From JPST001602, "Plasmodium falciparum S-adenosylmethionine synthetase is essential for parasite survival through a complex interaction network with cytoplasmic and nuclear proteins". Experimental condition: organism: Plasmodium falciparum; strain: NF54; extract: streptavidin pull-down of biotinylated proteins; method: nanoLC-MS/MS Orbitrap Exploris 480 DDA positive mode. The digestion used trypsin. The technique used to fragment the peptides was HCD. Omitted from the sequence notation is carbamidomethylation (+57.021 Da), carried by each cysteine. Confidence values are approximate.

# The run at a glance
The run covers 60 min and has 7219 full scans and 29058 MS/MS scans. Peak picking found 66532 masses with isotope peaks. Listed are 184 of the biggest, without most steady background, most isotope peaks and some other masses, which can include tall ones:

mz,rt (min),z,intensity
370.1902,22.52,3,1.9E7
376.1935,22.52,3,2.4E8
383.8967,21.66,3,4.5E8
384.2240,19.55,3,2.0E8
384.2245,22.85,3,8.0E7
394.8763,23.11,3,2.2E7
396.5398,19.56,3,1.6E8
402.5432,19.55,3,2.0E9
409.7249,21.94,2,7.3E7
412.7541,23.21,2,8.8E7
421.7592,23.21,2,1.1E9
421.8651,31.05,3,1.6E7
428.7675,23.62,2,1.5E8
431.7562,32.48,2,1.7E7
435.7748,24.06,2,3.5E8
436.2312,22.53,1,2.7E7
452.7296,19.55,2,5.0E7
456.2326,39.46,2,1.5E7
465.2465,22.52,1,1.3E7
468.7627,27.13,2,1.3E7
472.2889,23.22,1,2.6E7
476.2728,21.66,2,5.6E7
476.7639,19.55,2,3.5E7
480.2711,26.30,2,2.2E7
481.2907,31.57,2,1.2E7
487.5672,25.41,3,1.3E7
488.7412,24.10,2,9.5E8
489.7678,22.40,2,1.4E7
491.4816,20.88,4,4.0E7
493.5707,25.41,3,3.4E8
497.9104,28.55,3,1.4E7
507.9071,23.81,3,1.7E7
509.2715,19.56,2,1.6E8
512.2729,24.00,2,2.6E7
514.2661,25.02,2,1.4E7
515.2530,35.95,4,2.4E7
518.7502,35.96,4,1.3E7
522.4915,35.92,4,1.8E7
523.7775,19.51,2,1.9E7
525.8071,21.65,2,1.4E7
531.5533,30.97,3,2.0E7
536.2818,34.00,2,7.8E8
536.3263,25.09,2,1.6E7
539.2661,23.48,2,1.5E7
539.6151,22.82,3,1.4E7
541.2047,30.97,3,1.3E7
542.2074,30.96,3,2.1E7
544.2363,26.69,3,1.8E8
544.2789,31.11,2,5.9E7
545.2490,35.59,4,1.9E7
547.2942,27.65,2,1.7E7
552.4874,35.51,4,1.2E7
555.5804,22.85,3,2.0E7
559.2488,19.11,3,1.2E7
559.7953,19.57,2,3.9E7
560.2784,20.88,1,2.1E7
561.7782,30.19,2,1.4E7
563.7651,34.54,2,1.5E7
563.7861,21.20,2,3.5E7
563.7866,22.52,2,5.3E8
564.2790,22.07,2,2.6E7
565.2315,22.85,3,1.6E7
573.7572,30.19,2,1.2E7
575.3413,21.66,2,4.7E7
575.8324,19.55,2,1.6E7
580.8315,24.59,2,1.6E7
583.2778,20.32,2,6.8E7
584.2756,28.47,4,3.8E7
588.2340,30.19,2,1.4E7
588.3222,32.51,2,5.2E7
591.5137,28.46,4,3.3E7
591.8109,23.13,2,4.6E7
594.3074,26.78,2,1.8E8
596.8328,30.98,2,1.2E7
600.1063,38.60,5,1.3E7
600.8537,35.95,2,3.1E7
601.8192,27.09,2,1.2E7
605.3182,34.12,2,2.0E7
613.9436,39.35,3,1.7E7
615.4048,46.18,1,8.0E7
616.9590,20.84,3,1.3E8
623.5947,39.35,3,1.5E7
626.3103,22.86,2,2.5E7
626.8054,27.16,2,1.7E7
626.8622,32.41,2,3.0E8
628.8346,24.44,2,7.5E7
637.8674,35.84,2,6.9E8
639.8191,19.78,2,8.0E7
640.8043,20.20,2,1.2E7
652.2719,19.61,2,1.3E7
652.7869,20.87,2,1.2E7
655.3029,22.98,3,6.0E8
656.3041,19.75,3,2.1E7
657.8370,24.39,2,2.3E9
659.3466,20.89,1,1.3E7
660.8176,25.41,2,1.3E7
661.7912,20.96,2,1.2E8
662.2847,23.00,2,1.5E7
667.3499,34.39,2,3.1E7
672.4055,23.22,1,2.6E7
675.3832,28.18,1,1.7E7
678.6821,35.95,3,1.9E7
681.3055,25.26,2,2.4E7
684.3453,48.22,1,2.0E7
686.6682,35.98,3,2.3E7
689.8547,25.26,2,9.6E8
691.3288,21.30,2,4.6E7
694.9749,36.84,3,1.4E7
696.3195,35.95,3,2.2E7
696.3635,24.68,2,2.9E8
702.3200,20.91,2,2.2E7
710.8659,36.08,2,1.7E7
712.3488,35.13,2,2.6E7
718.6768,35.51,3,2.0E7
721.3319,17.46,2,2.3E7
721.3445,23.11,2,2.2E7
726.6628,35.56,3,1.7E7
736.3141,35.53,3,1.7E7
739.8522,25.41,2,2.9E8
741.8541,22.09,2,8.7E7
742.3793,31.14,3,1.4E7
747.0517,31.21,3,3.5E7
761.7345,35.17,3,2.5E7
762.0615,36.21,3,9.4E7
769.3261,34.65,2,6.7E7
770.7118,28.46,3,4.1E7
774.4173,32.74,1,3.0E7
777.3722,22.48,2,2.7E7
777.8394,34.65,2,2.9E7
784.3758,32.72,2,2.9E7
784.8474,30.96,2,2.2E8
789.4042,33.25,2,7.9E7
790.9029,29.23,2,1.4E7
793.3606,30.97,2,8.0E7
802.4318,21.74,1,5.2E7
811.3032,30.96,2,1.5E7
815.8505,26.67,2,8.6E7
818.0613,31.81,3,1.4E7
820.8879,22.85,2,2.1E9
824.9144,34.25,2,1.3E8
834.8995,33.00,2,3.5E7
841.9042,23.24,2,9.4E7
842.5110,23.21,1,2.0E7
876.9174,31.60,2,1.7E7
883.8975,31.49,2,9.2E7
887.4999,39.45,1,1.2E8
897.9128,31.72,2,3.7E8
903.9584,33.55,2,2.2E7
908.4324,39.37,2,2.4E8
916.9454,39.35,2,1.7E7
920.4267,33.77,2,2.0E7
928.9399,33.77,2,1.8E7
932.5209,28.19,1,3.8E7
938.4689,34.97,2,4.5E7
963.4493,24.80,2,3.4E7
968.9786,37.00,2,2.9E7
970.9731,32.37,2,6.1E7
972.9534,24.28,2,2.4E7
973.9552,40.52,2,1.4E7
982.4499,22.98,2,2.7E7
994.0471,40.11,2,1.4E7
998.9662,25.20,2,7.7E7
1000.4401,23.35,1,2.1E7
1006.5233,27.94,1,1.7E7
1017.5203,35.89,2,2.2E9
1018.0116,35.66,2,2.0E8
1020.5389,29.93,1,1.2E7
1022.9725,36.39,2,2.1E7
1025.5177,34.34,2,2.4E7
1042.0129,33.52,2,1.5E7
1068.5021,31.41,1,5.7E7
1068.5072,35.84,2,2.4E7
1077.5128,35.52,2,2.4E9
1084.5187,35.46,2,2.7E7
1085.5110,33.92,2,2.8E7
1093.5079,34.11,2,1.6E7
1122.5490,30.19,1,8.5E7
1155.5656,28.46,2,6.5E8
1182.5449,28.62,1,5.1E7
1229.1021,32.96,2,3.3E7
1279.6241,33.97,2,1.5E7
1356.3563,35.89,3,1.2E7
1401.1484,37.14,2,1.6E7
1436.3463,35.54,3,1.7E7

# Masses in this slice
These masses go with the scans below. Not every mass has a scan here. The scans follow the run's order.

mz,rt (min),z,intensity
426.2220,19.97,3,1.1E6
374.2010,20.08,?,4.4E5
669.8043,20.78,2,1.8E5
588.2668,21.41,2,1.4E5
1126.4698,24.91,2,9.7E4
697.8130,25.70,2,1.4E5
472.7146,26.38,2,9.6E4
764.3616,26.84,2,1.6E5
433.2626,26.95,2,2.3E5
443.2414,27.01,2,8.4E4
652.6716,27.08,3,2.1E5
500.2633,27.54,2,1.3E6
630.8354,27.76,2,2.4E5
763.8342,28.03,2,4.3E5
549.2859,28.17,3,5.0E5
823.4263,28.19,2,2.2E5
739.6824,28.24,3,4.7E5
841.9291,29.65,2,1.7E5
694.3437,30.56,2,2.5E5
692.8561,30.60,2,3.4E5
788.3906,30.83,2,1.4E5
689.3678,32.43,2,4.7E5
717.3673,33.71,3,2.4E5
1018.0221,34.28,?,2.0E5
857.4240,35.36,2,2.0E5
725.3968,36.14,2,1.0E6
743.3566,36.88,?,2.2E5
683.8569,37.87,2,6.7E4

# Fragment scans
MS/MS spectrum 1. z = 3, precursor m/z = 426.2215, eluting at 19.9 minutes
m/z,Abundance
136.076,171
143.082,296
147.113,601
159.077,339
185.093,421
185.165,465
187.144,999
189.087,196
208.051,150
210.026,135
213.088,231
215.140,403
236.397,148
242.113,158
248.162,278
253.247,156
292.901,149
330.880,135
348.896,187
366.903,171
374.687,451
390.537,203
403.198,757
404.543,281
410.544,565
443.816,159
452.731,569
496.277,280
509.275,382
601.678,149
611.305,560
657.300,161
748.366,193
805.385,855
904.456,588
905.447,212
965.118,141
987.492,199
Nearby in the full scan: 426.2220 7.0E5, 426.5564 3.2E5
Fragment annotation: -
Possible identities: unknown

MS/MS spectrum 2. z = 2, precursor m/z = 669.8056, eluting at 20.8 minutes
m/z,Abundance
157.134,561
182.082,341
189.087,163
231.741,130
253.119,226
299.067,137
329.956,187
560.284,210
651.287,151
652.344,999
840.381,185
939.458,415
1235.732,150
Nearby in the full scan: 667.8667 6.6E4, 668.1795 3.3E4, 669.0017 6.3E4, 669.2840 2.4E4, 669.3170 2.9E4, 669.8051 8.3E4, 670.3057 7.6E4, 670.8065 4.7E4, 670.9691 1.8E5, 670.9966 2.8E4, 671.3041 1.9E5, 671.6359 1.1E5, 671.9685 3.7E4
Fragment annotation: a2 = 157.134; y1 = 182.082; int. TS = 189.087; y2 = 253.119; b8 = 840.381; b9 = 939.458
Possible identities: {"ALDTSHTNVM[+15.9949]AY": "strong"}

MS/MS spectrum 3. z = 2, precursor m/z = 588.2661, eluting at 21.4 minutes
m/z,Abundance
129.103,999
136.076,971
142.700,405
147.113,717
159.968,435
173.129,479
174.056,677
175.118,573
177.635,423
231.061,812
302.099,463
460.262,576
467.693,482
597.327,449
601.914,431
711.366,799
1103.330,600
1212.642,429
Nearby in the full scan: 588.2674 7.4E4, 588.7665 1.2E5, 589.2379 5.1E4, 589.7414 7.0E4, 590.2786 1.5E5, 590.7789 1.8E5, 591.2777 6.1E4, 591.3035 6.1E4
Fragment annotation: Imm-Y = 136.076; y1 = 175.118; b2 = 231.061; b3 = 302.099; y3 = 460.262; y4 = 597.327; y5 = 711.366
Possible identities: {"DDAYNHWVR": "very strong"}

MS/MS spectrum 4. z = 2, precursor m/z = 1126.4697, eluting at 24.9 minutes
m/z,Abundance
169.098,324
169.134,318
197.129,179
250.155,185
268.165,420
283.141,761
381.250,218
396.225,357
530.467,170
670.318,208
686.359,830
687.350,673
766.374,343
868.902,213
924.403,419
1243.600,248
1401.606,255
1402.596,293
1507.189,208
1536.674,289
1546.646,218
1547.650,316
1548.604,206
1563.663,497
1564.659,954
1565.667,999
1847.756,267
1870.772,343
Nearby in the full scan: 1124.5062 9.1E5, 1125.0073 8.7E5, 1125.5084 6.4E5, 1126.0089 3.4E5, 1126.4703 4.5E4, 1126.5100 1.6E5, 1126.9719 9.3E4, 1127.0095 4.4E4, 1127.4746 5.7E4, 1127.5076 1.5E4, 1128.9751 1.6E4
Fragment annotation: -
Possible identities: unidentified

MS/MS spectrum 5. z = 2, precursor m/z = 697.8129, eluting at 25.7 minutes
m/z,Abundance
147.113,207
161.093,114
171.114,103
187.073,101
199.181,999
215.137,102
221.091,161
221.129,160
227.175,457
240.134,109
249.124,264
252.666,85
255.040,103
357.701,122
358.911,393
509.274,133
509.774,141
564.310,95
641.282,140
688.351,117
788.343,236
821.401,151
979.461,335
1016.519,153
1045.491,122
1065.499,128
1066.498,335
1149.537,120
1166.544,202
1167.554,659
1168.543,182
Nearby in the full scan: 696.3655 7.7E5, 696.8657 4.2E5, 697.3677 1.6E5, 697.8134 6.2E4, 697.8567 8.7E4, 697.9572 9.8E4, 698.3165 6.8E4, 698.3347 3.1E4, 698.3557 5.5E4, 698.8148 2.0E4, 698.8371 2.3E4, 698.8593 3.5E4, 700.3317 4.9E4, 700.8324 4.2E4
Fragment annotation: y1 = 147.113; b2 = 221.091; y5 = 641.282; y6 = 788.343; y9 = 1045.491
Possible identities: {"YGEGSIFYDESK": "strong"}

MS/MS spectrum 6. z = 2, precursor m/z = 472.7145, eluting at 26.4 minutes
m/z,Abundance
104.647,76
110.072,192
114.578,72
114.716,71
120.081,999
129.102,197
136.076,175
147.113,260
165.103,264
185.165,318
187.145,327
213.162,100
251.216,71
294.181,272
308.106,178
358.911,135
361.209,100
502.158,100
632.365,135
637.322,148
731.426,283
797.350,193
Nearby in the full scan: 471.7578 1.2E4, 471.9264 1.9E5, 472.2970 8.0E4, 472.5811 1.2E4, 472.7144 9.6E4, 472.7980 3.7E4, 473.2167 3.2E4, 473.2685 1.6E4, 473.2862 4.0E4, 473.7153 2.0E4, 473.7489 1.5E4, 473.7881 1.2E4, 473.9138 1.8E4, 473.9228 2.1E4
Fragment annotation: -
Possible identities: no confident match

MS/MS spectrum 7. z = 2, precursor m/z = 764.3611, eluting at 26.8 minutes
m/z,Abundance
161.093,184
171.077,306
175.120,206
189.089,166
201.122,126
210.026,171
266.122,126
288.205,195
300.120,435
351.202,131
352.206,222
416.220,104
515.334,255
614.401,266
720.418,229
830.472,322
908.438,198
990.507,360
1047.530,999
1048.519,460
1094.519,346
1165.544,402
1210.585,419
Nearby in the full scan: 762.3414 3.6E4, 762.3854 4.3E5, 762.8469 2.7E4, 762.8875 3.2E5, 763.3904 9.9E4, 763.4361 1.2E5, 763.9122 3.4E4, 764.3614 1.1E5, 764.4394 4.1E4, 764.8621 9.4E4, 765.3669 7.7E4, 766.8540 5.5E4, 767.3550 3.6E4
Fragment annotation: a2 = 161.093; b2-H2O = 171.077; y1 = 175.120; b2 = 189.089; y2 = 288.205; b3-H2O = 300.120; y4 = 515.334; y5 = 614.401; y7 = 830.472; y8 = 990.507; y9 = 1047.530; y10 = 1210.585
Possible identities: {"TSEYGCTDVNILR": "very strong"}

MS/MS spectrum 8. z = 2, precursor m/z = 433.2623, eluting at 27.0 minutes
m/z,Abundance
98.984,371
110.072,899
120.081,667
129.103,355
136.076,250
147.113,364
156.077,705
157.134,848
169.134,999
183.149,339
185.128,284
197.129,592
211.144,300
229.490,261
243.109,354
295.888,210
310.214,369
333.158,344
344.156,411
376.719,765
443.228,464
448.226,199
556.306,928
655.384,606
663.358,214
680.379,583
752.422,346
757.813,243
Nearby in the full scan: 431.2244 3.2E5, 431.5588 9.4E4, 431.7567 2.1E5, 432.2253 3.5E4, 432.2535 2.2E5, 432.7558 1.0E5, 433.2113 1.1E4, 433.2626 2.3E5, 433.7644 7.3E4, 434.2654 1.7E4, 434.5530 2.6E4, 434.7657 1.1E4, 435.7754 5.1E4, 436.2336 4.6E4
Fragment annotation: Imm-H = 110.072; y1 = 156.077; int. PV-CO = 169.134; a2 = 183.149; int. PV = 197.129; b2 = 211.144; y2 = 243.109; b3 = 310.214; y3 = 344.156; y7²⁺ = 376.719; y4 = 443.228; y5 = 556.306; y6 = 655.384; y7 = 752.422
Possible identities: {"LPVLVTSH": "very strong"}

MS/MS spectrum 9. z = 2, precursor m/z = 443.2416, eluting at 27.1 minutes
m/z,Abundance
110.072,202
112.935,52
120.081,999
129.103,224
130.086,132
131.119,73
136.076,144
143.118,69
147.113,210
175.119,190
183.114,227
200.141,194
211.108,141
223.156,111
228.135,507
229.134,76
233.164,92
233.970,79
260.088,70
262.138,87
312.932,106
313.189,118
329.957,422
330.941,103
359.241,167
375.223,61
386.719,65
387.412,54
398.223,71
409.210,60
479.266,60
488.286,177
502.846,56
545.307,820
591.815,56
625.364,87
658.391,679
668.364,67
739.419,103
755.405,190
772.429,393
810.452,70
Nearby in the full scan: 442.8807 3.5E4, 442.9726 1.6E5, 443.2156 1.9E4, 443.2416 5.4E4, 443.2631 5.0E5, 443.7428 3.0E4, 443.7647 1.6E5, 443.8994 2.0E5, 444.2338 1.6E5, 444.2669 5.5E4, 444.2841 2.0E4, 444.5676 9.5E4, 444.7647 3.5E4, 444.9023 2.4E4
Fragment annotation: -
Possible identities: no confident match

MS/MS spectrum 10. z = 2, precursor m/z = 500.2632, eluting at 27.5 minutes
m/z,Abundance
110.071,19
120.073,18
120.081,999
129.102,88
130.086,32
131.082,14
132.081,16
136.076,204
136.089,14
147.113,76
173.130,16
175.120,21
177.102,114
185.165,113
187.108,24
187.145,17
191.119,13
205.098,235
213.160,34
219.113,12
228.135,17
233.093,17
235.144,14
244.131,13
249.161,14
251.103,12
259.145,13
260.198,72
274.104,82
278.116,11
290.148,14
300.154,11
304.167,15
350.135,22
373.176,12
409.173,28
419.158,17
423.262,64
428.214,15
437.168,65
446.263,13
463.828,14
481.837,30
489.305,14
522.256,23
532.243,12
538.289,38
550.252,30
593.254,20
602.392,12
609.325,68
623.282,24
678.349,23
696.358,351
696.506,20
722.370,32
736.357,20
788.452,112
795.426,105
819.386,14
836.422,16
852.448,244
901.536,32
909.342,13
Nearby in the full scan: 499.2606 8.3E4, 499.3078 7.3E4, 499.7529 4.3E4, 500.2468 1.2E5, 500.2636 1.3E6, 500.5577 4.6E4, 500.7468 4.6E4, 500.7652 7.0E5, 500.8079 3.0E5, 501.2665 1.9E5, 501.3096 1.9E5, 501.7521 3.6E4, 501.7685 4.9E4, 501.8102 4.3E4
Fragment annotation: Imm-F = 120.081; y1-H2O = 129.102; y1-NH3 = 130.086; Imm-Y = 136.076; y1 = 147.113; a2 = 177.102; int. VS = 187.108; b2 = 205.098; int. GVS = 244.131; y2 = 260.198; int. SAD = 274.104; b3 = 304.167; int. ADY = 350.135; y3 = 423.262; int. SADY = 437.168; y4 = 538.289; y5 = 609.325; y6-H2O = 678.349; y6 = 696.358; y7 = 795.426; y8 = 852.448
Possible identities: {"FGVSADYLK": "very strong"}

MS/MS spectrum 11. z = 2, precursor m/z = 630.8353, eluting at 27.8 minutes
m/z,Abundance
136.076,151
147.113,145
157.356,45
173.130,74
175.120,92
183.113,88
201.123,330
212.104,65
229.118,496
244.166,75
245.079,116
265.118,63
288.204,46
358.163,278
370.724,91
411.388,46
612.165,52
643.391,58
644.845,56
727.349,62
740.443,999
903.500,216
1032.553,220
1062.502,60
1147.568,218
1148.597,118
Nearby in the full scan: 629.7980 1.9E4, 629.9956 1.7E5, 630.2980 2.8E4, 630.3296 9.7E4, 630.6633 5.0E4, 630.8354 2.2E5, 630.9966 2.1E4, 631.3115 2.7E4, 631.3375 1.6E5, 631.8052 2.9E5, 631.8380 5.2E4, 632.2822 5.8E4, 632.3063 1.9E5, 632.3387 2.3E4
Fragment annotation: Imm-Y = 136.076; y1 = 175.120; a2 = 201.123; int. PN = 212.104; b2 = 229.118; int. DE = 245.079; y2 = 288.204; b3 = 358.163; y6²⁺ = 370.724; y5 = 643.391; y6 = 740.443; y7 = 903.500; y8 = 1032.553; y9 = 1147.568
Possible identities: {"IDEYPNQLLR": "very strong"}

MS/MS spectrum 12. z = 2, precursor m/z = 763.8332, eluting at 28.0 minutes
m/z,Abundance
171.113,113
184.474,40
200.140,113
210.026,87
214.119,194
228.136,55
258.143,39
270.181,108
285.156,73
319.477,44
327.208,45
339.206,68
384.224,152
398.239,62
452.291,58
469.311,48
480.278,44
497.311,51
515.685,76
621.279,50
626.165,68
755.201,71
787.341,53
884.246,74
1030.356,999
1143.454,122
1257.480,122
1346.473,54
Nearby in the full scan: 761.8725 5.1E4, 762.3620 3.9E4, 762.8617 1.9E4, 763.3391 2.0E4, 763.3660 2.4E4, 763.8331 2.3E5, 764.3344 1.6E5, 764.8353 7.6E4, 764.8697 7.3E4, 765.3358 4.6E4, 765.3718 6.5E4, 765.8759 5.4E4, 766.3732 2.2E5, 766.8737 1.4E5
Fragment annotation: -
Possible identities: none found

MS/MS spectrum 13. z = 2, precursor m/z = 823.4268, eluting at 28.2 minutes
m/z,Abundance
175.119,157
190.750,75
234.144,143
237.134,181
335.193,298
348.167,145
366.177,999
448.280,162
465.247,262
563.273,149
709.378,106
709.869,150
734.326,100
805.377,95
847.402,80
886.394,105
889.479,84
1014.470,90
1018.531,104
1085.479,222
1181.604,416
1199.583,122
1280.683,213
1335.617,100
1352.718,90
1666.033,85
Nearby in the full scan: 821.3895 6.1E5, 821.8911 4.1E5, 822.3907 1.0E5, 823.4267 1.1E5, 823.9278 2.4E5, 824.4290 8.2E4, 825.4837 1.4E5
Fragment annotation: y2 = 234.144; int. HV = 237.134; y3 = 335.193; b3-H2O = 348.167; b3 = 366.177; y4 = 448.280; b4 = 465.247; y12²⁺ = 709.378; b7 = 886.394; b8 = 1014.470; y9 = 1018.531; b9 = 1085.479; y10 = 1181.604; y11 = 1280.683
Possible identities: {"DLHVYEEQALITSK": "very strong"}

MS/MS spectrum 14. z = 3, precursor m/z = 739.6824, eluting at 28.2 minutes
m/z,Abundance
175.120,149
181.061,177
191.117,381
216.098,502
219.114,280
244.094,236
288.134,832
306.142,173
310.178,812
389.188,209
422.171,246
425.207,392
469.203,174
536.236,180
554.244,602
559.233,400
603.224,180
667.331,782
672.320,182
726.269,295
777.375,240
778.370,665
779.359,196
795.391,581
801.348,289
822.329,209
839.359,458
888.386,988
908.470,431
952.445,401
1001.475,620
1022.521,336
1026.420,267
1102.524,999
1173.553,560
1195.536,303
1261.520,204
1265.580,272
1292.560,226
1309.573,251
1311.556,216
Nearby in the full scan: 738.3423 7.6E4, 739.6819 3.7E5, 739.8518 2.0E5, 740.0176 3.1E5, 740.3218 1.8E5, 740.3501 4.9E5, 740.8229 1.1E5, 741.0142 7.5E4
Fragment annotation: b2 = 216.098; int. NE = 244.094; y2 = 310.178; y6-H2O²⁺ = 389.188; y3 = 425.207; y4-H2O = 536.236; y4 = 554.244; y5 = 667.331; b6 = 726.269; y6-H2O = 777.375; y6-NH3 = 778.370; y6 = 795.391; b7-NH3 = 822.329; b7 = 839.359; y7 = 908.470; b8 = 952.445; y16²⁺ = 1001.475; y8 = 1022.521; b10 = 1195.536; b11-NH3 = 1292.560; b11 = 1309.573
Possible identities: {"TNEDEHLLNENIQIEDYK": "very strong"}
Further peaks fit a co-eluting peptide: GTFATLSELHCDK, 2+, precursor 739.85. Ions: y3 = 422.171; y4 = 559.233; y5 = 672.320; y7 = 888.386; y9 = 1102.524

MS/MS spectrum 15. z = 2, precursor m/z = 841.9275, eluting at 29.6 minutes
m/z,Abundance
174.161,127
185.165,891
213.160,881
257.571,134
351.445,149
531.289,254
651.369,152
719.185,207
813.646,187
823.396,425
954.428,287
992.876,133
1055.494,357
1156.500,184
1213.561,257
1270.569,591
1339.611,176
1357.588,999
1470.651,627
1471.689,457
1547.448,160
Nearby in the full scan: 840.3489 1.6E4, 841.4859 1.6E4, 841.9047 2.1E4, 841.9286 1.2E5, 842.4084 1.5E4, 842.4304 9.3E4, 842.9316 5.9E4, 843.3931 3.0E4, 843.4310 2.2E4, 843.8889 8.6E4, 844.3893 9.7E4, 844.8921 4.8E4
Fragment annotation: a2 = 185.165; b2 = 213.160; y5 = 531.289; y7 = 823.396; y8 = 954.428; y9 = 1055.494; y11 = 1213.561; y12 = 1270.569; y13-H2O = 1339.611; y13 = 1357.588
Possible identities: {"IVLSGGTTMYEGIGER": "very strong"}

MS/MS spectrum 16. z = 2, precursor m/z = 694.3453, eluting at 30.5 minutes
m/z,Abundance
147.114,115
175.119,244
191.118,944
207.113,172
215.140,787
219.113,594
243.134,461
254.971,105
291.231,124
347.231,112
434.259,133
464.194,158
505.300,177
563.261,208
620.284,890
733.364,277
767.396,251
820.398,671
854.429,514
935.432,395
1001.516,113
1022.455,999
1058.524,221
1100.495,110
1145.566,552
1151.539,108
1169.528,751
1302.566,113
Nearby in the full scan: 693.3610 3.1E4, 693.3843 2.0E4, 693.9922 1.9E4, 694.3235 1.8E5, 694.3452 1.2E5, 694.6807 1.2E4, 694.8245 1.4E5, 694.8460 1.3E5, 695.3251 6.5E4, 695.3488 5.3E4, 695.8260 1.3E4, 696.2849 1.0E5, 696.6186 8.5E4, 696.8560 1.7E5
Fragment annotation: y1 = 147.114; a2 = 215.140; b2 = 243.134; y3 = 347.231; y4 = 434.259; y5 = 505.300; y7 = 767.396; y8 = 854.429; y10 = 1058.524; y11 = 1145.566
Possible identities: {"LESGFSFDASSIK": "very strong"}
Further peaks fit a co-eluting peptide: AFFSDSLGVCER, 2+, precursor 694.32. Ions: y1 = 175.119; b2 = 219.113; y3 = 464.194; y4 = 563.261; y5 = 620.284; y6 = 733.364; y7 = 820.398; y8 = 935.432; y9 = 1022.455; y10 = 1169.528

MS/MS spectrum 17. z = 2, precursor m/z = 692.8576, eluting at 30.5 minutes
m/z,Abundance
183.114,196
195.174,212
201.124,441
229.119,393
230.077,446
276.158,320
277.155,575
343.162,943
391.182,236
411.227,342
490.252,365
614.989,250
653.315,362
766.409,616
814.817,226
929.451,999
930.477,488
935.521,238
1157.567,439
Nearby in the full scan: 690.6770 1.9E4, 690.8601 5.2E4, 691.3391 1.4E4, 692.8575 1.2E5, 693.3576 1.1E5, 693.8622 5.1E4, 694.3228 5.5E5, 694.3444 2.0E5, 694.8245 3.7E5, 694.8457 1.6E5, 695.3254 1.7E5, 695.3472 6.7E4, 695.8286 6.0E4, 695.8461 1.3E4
Fragment annotation: int. DI-CO = 201.124; int. DI = 229.119; int. ND = 230.077; y2 = 276.158; int. IY = 277.155; b3 = 343.162; y3 = 391.182; y4 = 490.252; y5 = 653.315; y6 = 766.409; y7 = 929.451; y9 = 1157.567
Possible identities: {"INDIYLYVDEK": "very strong"}

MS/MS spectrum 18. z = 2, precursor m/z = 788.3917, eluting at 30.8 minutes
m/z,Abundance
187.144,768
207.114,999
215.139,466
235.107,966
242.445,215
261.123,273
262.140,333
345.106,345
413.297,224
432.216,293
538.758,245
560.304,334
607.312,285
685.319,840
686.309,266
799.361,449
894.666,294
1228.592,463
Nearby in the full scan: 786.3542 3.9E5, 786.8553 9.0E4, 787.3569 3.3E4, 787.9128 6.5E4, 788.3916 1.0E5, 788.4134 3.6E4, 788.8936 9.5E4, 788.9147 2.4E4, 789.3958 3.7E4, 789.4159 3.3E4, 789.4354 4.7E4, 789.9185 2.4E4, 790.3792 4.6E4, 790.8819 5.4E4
Fragment annotation: int. IT-CO = 187.144; a2 = 207.114; int. IT = 215.139; b2 = 235.107; int. PY = 261.123; y2 = 262.140; y5 = 685.319; y6 = 799.361; y10 = 1228.592
Possible identities: {"SFITTNINPYYDK": "strong"}

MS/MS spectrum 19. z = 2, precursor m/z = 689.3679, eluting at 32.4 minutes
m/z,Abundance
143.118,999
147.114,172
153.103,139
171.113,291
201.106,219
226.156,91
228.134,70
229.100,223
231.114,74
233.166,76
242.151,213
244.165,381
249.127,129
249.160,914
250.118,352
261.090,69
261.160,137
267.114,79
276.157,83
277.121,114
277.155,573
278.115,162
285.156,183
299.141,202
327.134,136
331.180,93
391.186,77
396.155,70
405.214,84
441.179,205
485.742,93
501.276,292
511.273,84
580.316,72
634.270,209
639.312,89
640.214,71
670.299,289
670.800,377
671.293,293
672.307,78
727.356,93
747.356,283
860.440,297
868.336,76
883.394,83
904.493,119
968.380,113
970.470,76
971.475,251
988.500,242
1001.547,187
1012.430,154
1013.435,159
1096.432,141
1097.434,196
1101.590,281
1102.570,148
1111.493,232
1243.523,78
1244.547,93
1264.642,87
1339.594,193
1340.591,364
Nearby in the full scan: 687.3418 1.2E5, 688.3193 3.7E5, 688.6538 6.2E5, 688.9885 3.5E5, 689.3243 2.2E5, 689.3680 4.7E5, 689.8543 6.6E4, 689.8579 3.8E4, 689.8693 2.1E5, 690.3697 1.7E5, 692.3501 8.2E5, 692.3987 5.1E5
Fragment annotation: y1 = 147.114; a2 = 249.160; y2 = 276.157; b2 = 277.155; y3 = 391.186; int. YIQ = 405.214; y8-H2O²⁺ = 485.742; b4-NH3 = 501.276; y5 = 634.270; y6 = 747.356; y7 = 860.440; y8-NH3 = 971.475; y8 = 988.500; y9 = 1101.590; b9 = 1102.570; y10 = 1264.642
Possible identities: {"IYIQLLNEDEK": "very strong"}
Further peaks fit a co-eluting peptide: GLNYYLPMVEEDEHEPK, 3+, precursor 688.32. Ions: b2 = 171.113; y2 = 244.165; b3 = 285.156; y5 = 639.312; y8 = 1012.430; y9 = 1111.493; y11 = 1339.594

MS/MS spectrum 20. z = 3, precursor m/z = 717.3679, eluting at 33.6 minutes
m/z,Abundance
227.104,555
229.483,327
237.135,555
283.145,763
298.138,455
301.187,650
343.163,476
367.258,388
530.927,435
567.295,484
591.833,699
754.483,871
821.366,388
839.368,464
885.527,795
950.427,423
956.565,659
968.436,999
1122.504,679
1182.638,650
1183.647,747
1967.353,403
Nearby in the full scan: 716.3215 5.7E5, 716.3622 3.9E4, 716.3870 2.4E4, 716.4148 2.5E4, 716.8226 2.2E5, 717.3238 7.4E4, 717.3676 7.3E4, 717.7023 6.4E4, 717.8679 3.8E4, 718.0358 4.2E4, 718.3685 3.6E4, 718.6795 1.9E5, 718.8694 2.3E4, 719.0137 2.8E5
Fragment annotation: -
Possible identities: none found

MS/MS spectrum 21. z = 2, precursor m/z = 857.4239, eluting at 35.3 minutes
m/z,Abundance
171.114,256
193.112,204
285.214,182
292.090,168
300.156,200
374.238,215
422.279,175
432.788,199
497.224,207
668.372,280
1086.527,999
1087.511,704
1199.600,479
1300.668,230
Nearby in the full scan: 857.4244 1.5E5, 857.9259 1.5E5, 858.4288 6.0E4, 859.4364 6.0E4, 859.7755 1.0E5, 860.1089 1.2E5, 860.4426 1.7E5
Fragment annotation: b2 = 171.114; b3 = 300.156; y3 = 374.238; y5 = 668.372; y9 = 1086.527; y10 = 1199.600; y11 = 1300.668
Possible identities: {"GIENTISSDEFFNIK": "very strong"}

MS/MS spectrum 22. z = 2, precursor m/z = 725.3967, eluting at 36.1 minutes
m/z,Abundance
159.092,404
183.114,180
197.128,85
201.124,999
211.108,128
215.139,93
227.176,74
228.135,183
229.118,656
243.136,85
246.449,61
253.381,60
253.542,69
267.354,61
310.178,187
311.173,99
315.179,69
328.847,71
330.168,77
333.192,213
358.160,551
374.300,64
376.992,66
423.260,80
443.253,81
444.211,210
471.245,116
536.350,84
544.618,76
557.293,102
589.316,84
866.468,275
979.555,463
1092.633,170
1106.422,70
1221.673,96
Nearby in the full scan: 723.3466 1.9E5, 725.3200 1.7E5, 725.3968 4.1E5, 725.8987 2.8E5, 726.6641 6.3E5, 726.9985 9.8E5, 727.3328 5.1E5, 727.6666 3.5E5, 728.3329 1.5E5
Fragment annotation: a2 = 201.124; b2-H2O = 211.108; int. LE-CO = 215.139; int. II = 227.176; int. IN = 228.135; b2 = 229.118; int. LE = 243.136; y2 = 310.178; a3 = 330.168; b3 = 358.160; y3 = 423.260; a4 = 443.253; int. INSE = 444.211; b4 = 471.245; y4 = 536.350; y7 = 866.468; y8 = 979.555; y9 = 1092.633; y10 = 1221.673
Possible identities: {"DLEIINSELIYK": "very strong"}

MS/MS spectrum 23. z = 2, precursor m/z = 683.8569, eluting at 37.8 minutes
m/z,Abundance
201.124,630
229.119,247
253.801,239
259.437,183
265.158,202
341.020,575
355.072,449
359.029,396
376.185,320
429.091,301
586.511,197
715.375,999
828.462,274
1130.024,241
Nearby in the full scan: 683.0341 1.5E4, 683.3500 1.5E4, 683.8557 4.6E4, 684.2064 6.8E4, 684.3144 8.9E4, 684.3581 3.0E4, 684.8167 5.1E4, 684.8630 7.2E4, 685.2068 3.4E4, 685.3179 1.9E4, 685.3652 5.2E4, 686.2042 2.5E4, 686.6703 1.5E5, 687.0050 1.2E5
Fragment annotation: a2 = 201.124; b2 = 229.119; b3 = 376.185; y6 = 715.375; y7 = 828.462
Possible identities: {"DIFYLPSLNER": "strong"}

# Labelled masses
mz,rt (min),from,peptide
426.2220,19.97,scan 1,unassigned
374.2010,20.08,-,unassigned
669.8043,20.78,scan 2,ALDTSHTNVM[+15.9949]AY
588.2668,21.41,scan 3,DDAYNHWVR
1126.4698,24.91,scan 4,unassigned
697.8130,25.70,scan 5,YGEGSIFYDESK
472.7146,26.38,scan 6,unassigned
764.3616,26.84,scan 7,TSEYGCTDVNILR
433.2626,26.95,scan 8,LPVLVTSH
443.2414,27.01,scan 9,unassigned
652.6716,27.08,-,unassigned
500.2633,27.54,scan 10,FGVSADYLK
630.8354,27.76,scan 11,IDEYPNQLLR
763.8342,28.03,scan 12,unassigned
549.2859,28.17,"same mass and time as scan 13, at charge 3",DLHVYEEQALITSK
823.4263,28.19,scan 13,DLHVYEEQALITSK
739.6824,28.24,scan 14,TNEDEHLLNENIQIEDYK
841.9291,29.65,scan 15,IVLSGGTTMYEGIGER
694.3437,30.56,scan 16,LESGFSFDASSIK
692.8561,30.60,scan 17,INDIYLYVDEK
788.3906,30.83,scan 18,SFITTNINPYYDK
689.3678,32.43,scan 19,IYIQLLNEDEK
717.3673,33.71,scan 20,unassigned
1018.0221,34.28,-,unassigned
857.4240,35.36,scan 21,GIENTISSDEFFNIK
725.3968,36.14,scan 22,DLEIINSELIYK
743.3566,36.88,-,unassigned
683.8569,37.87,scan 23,DIFYLPSLNER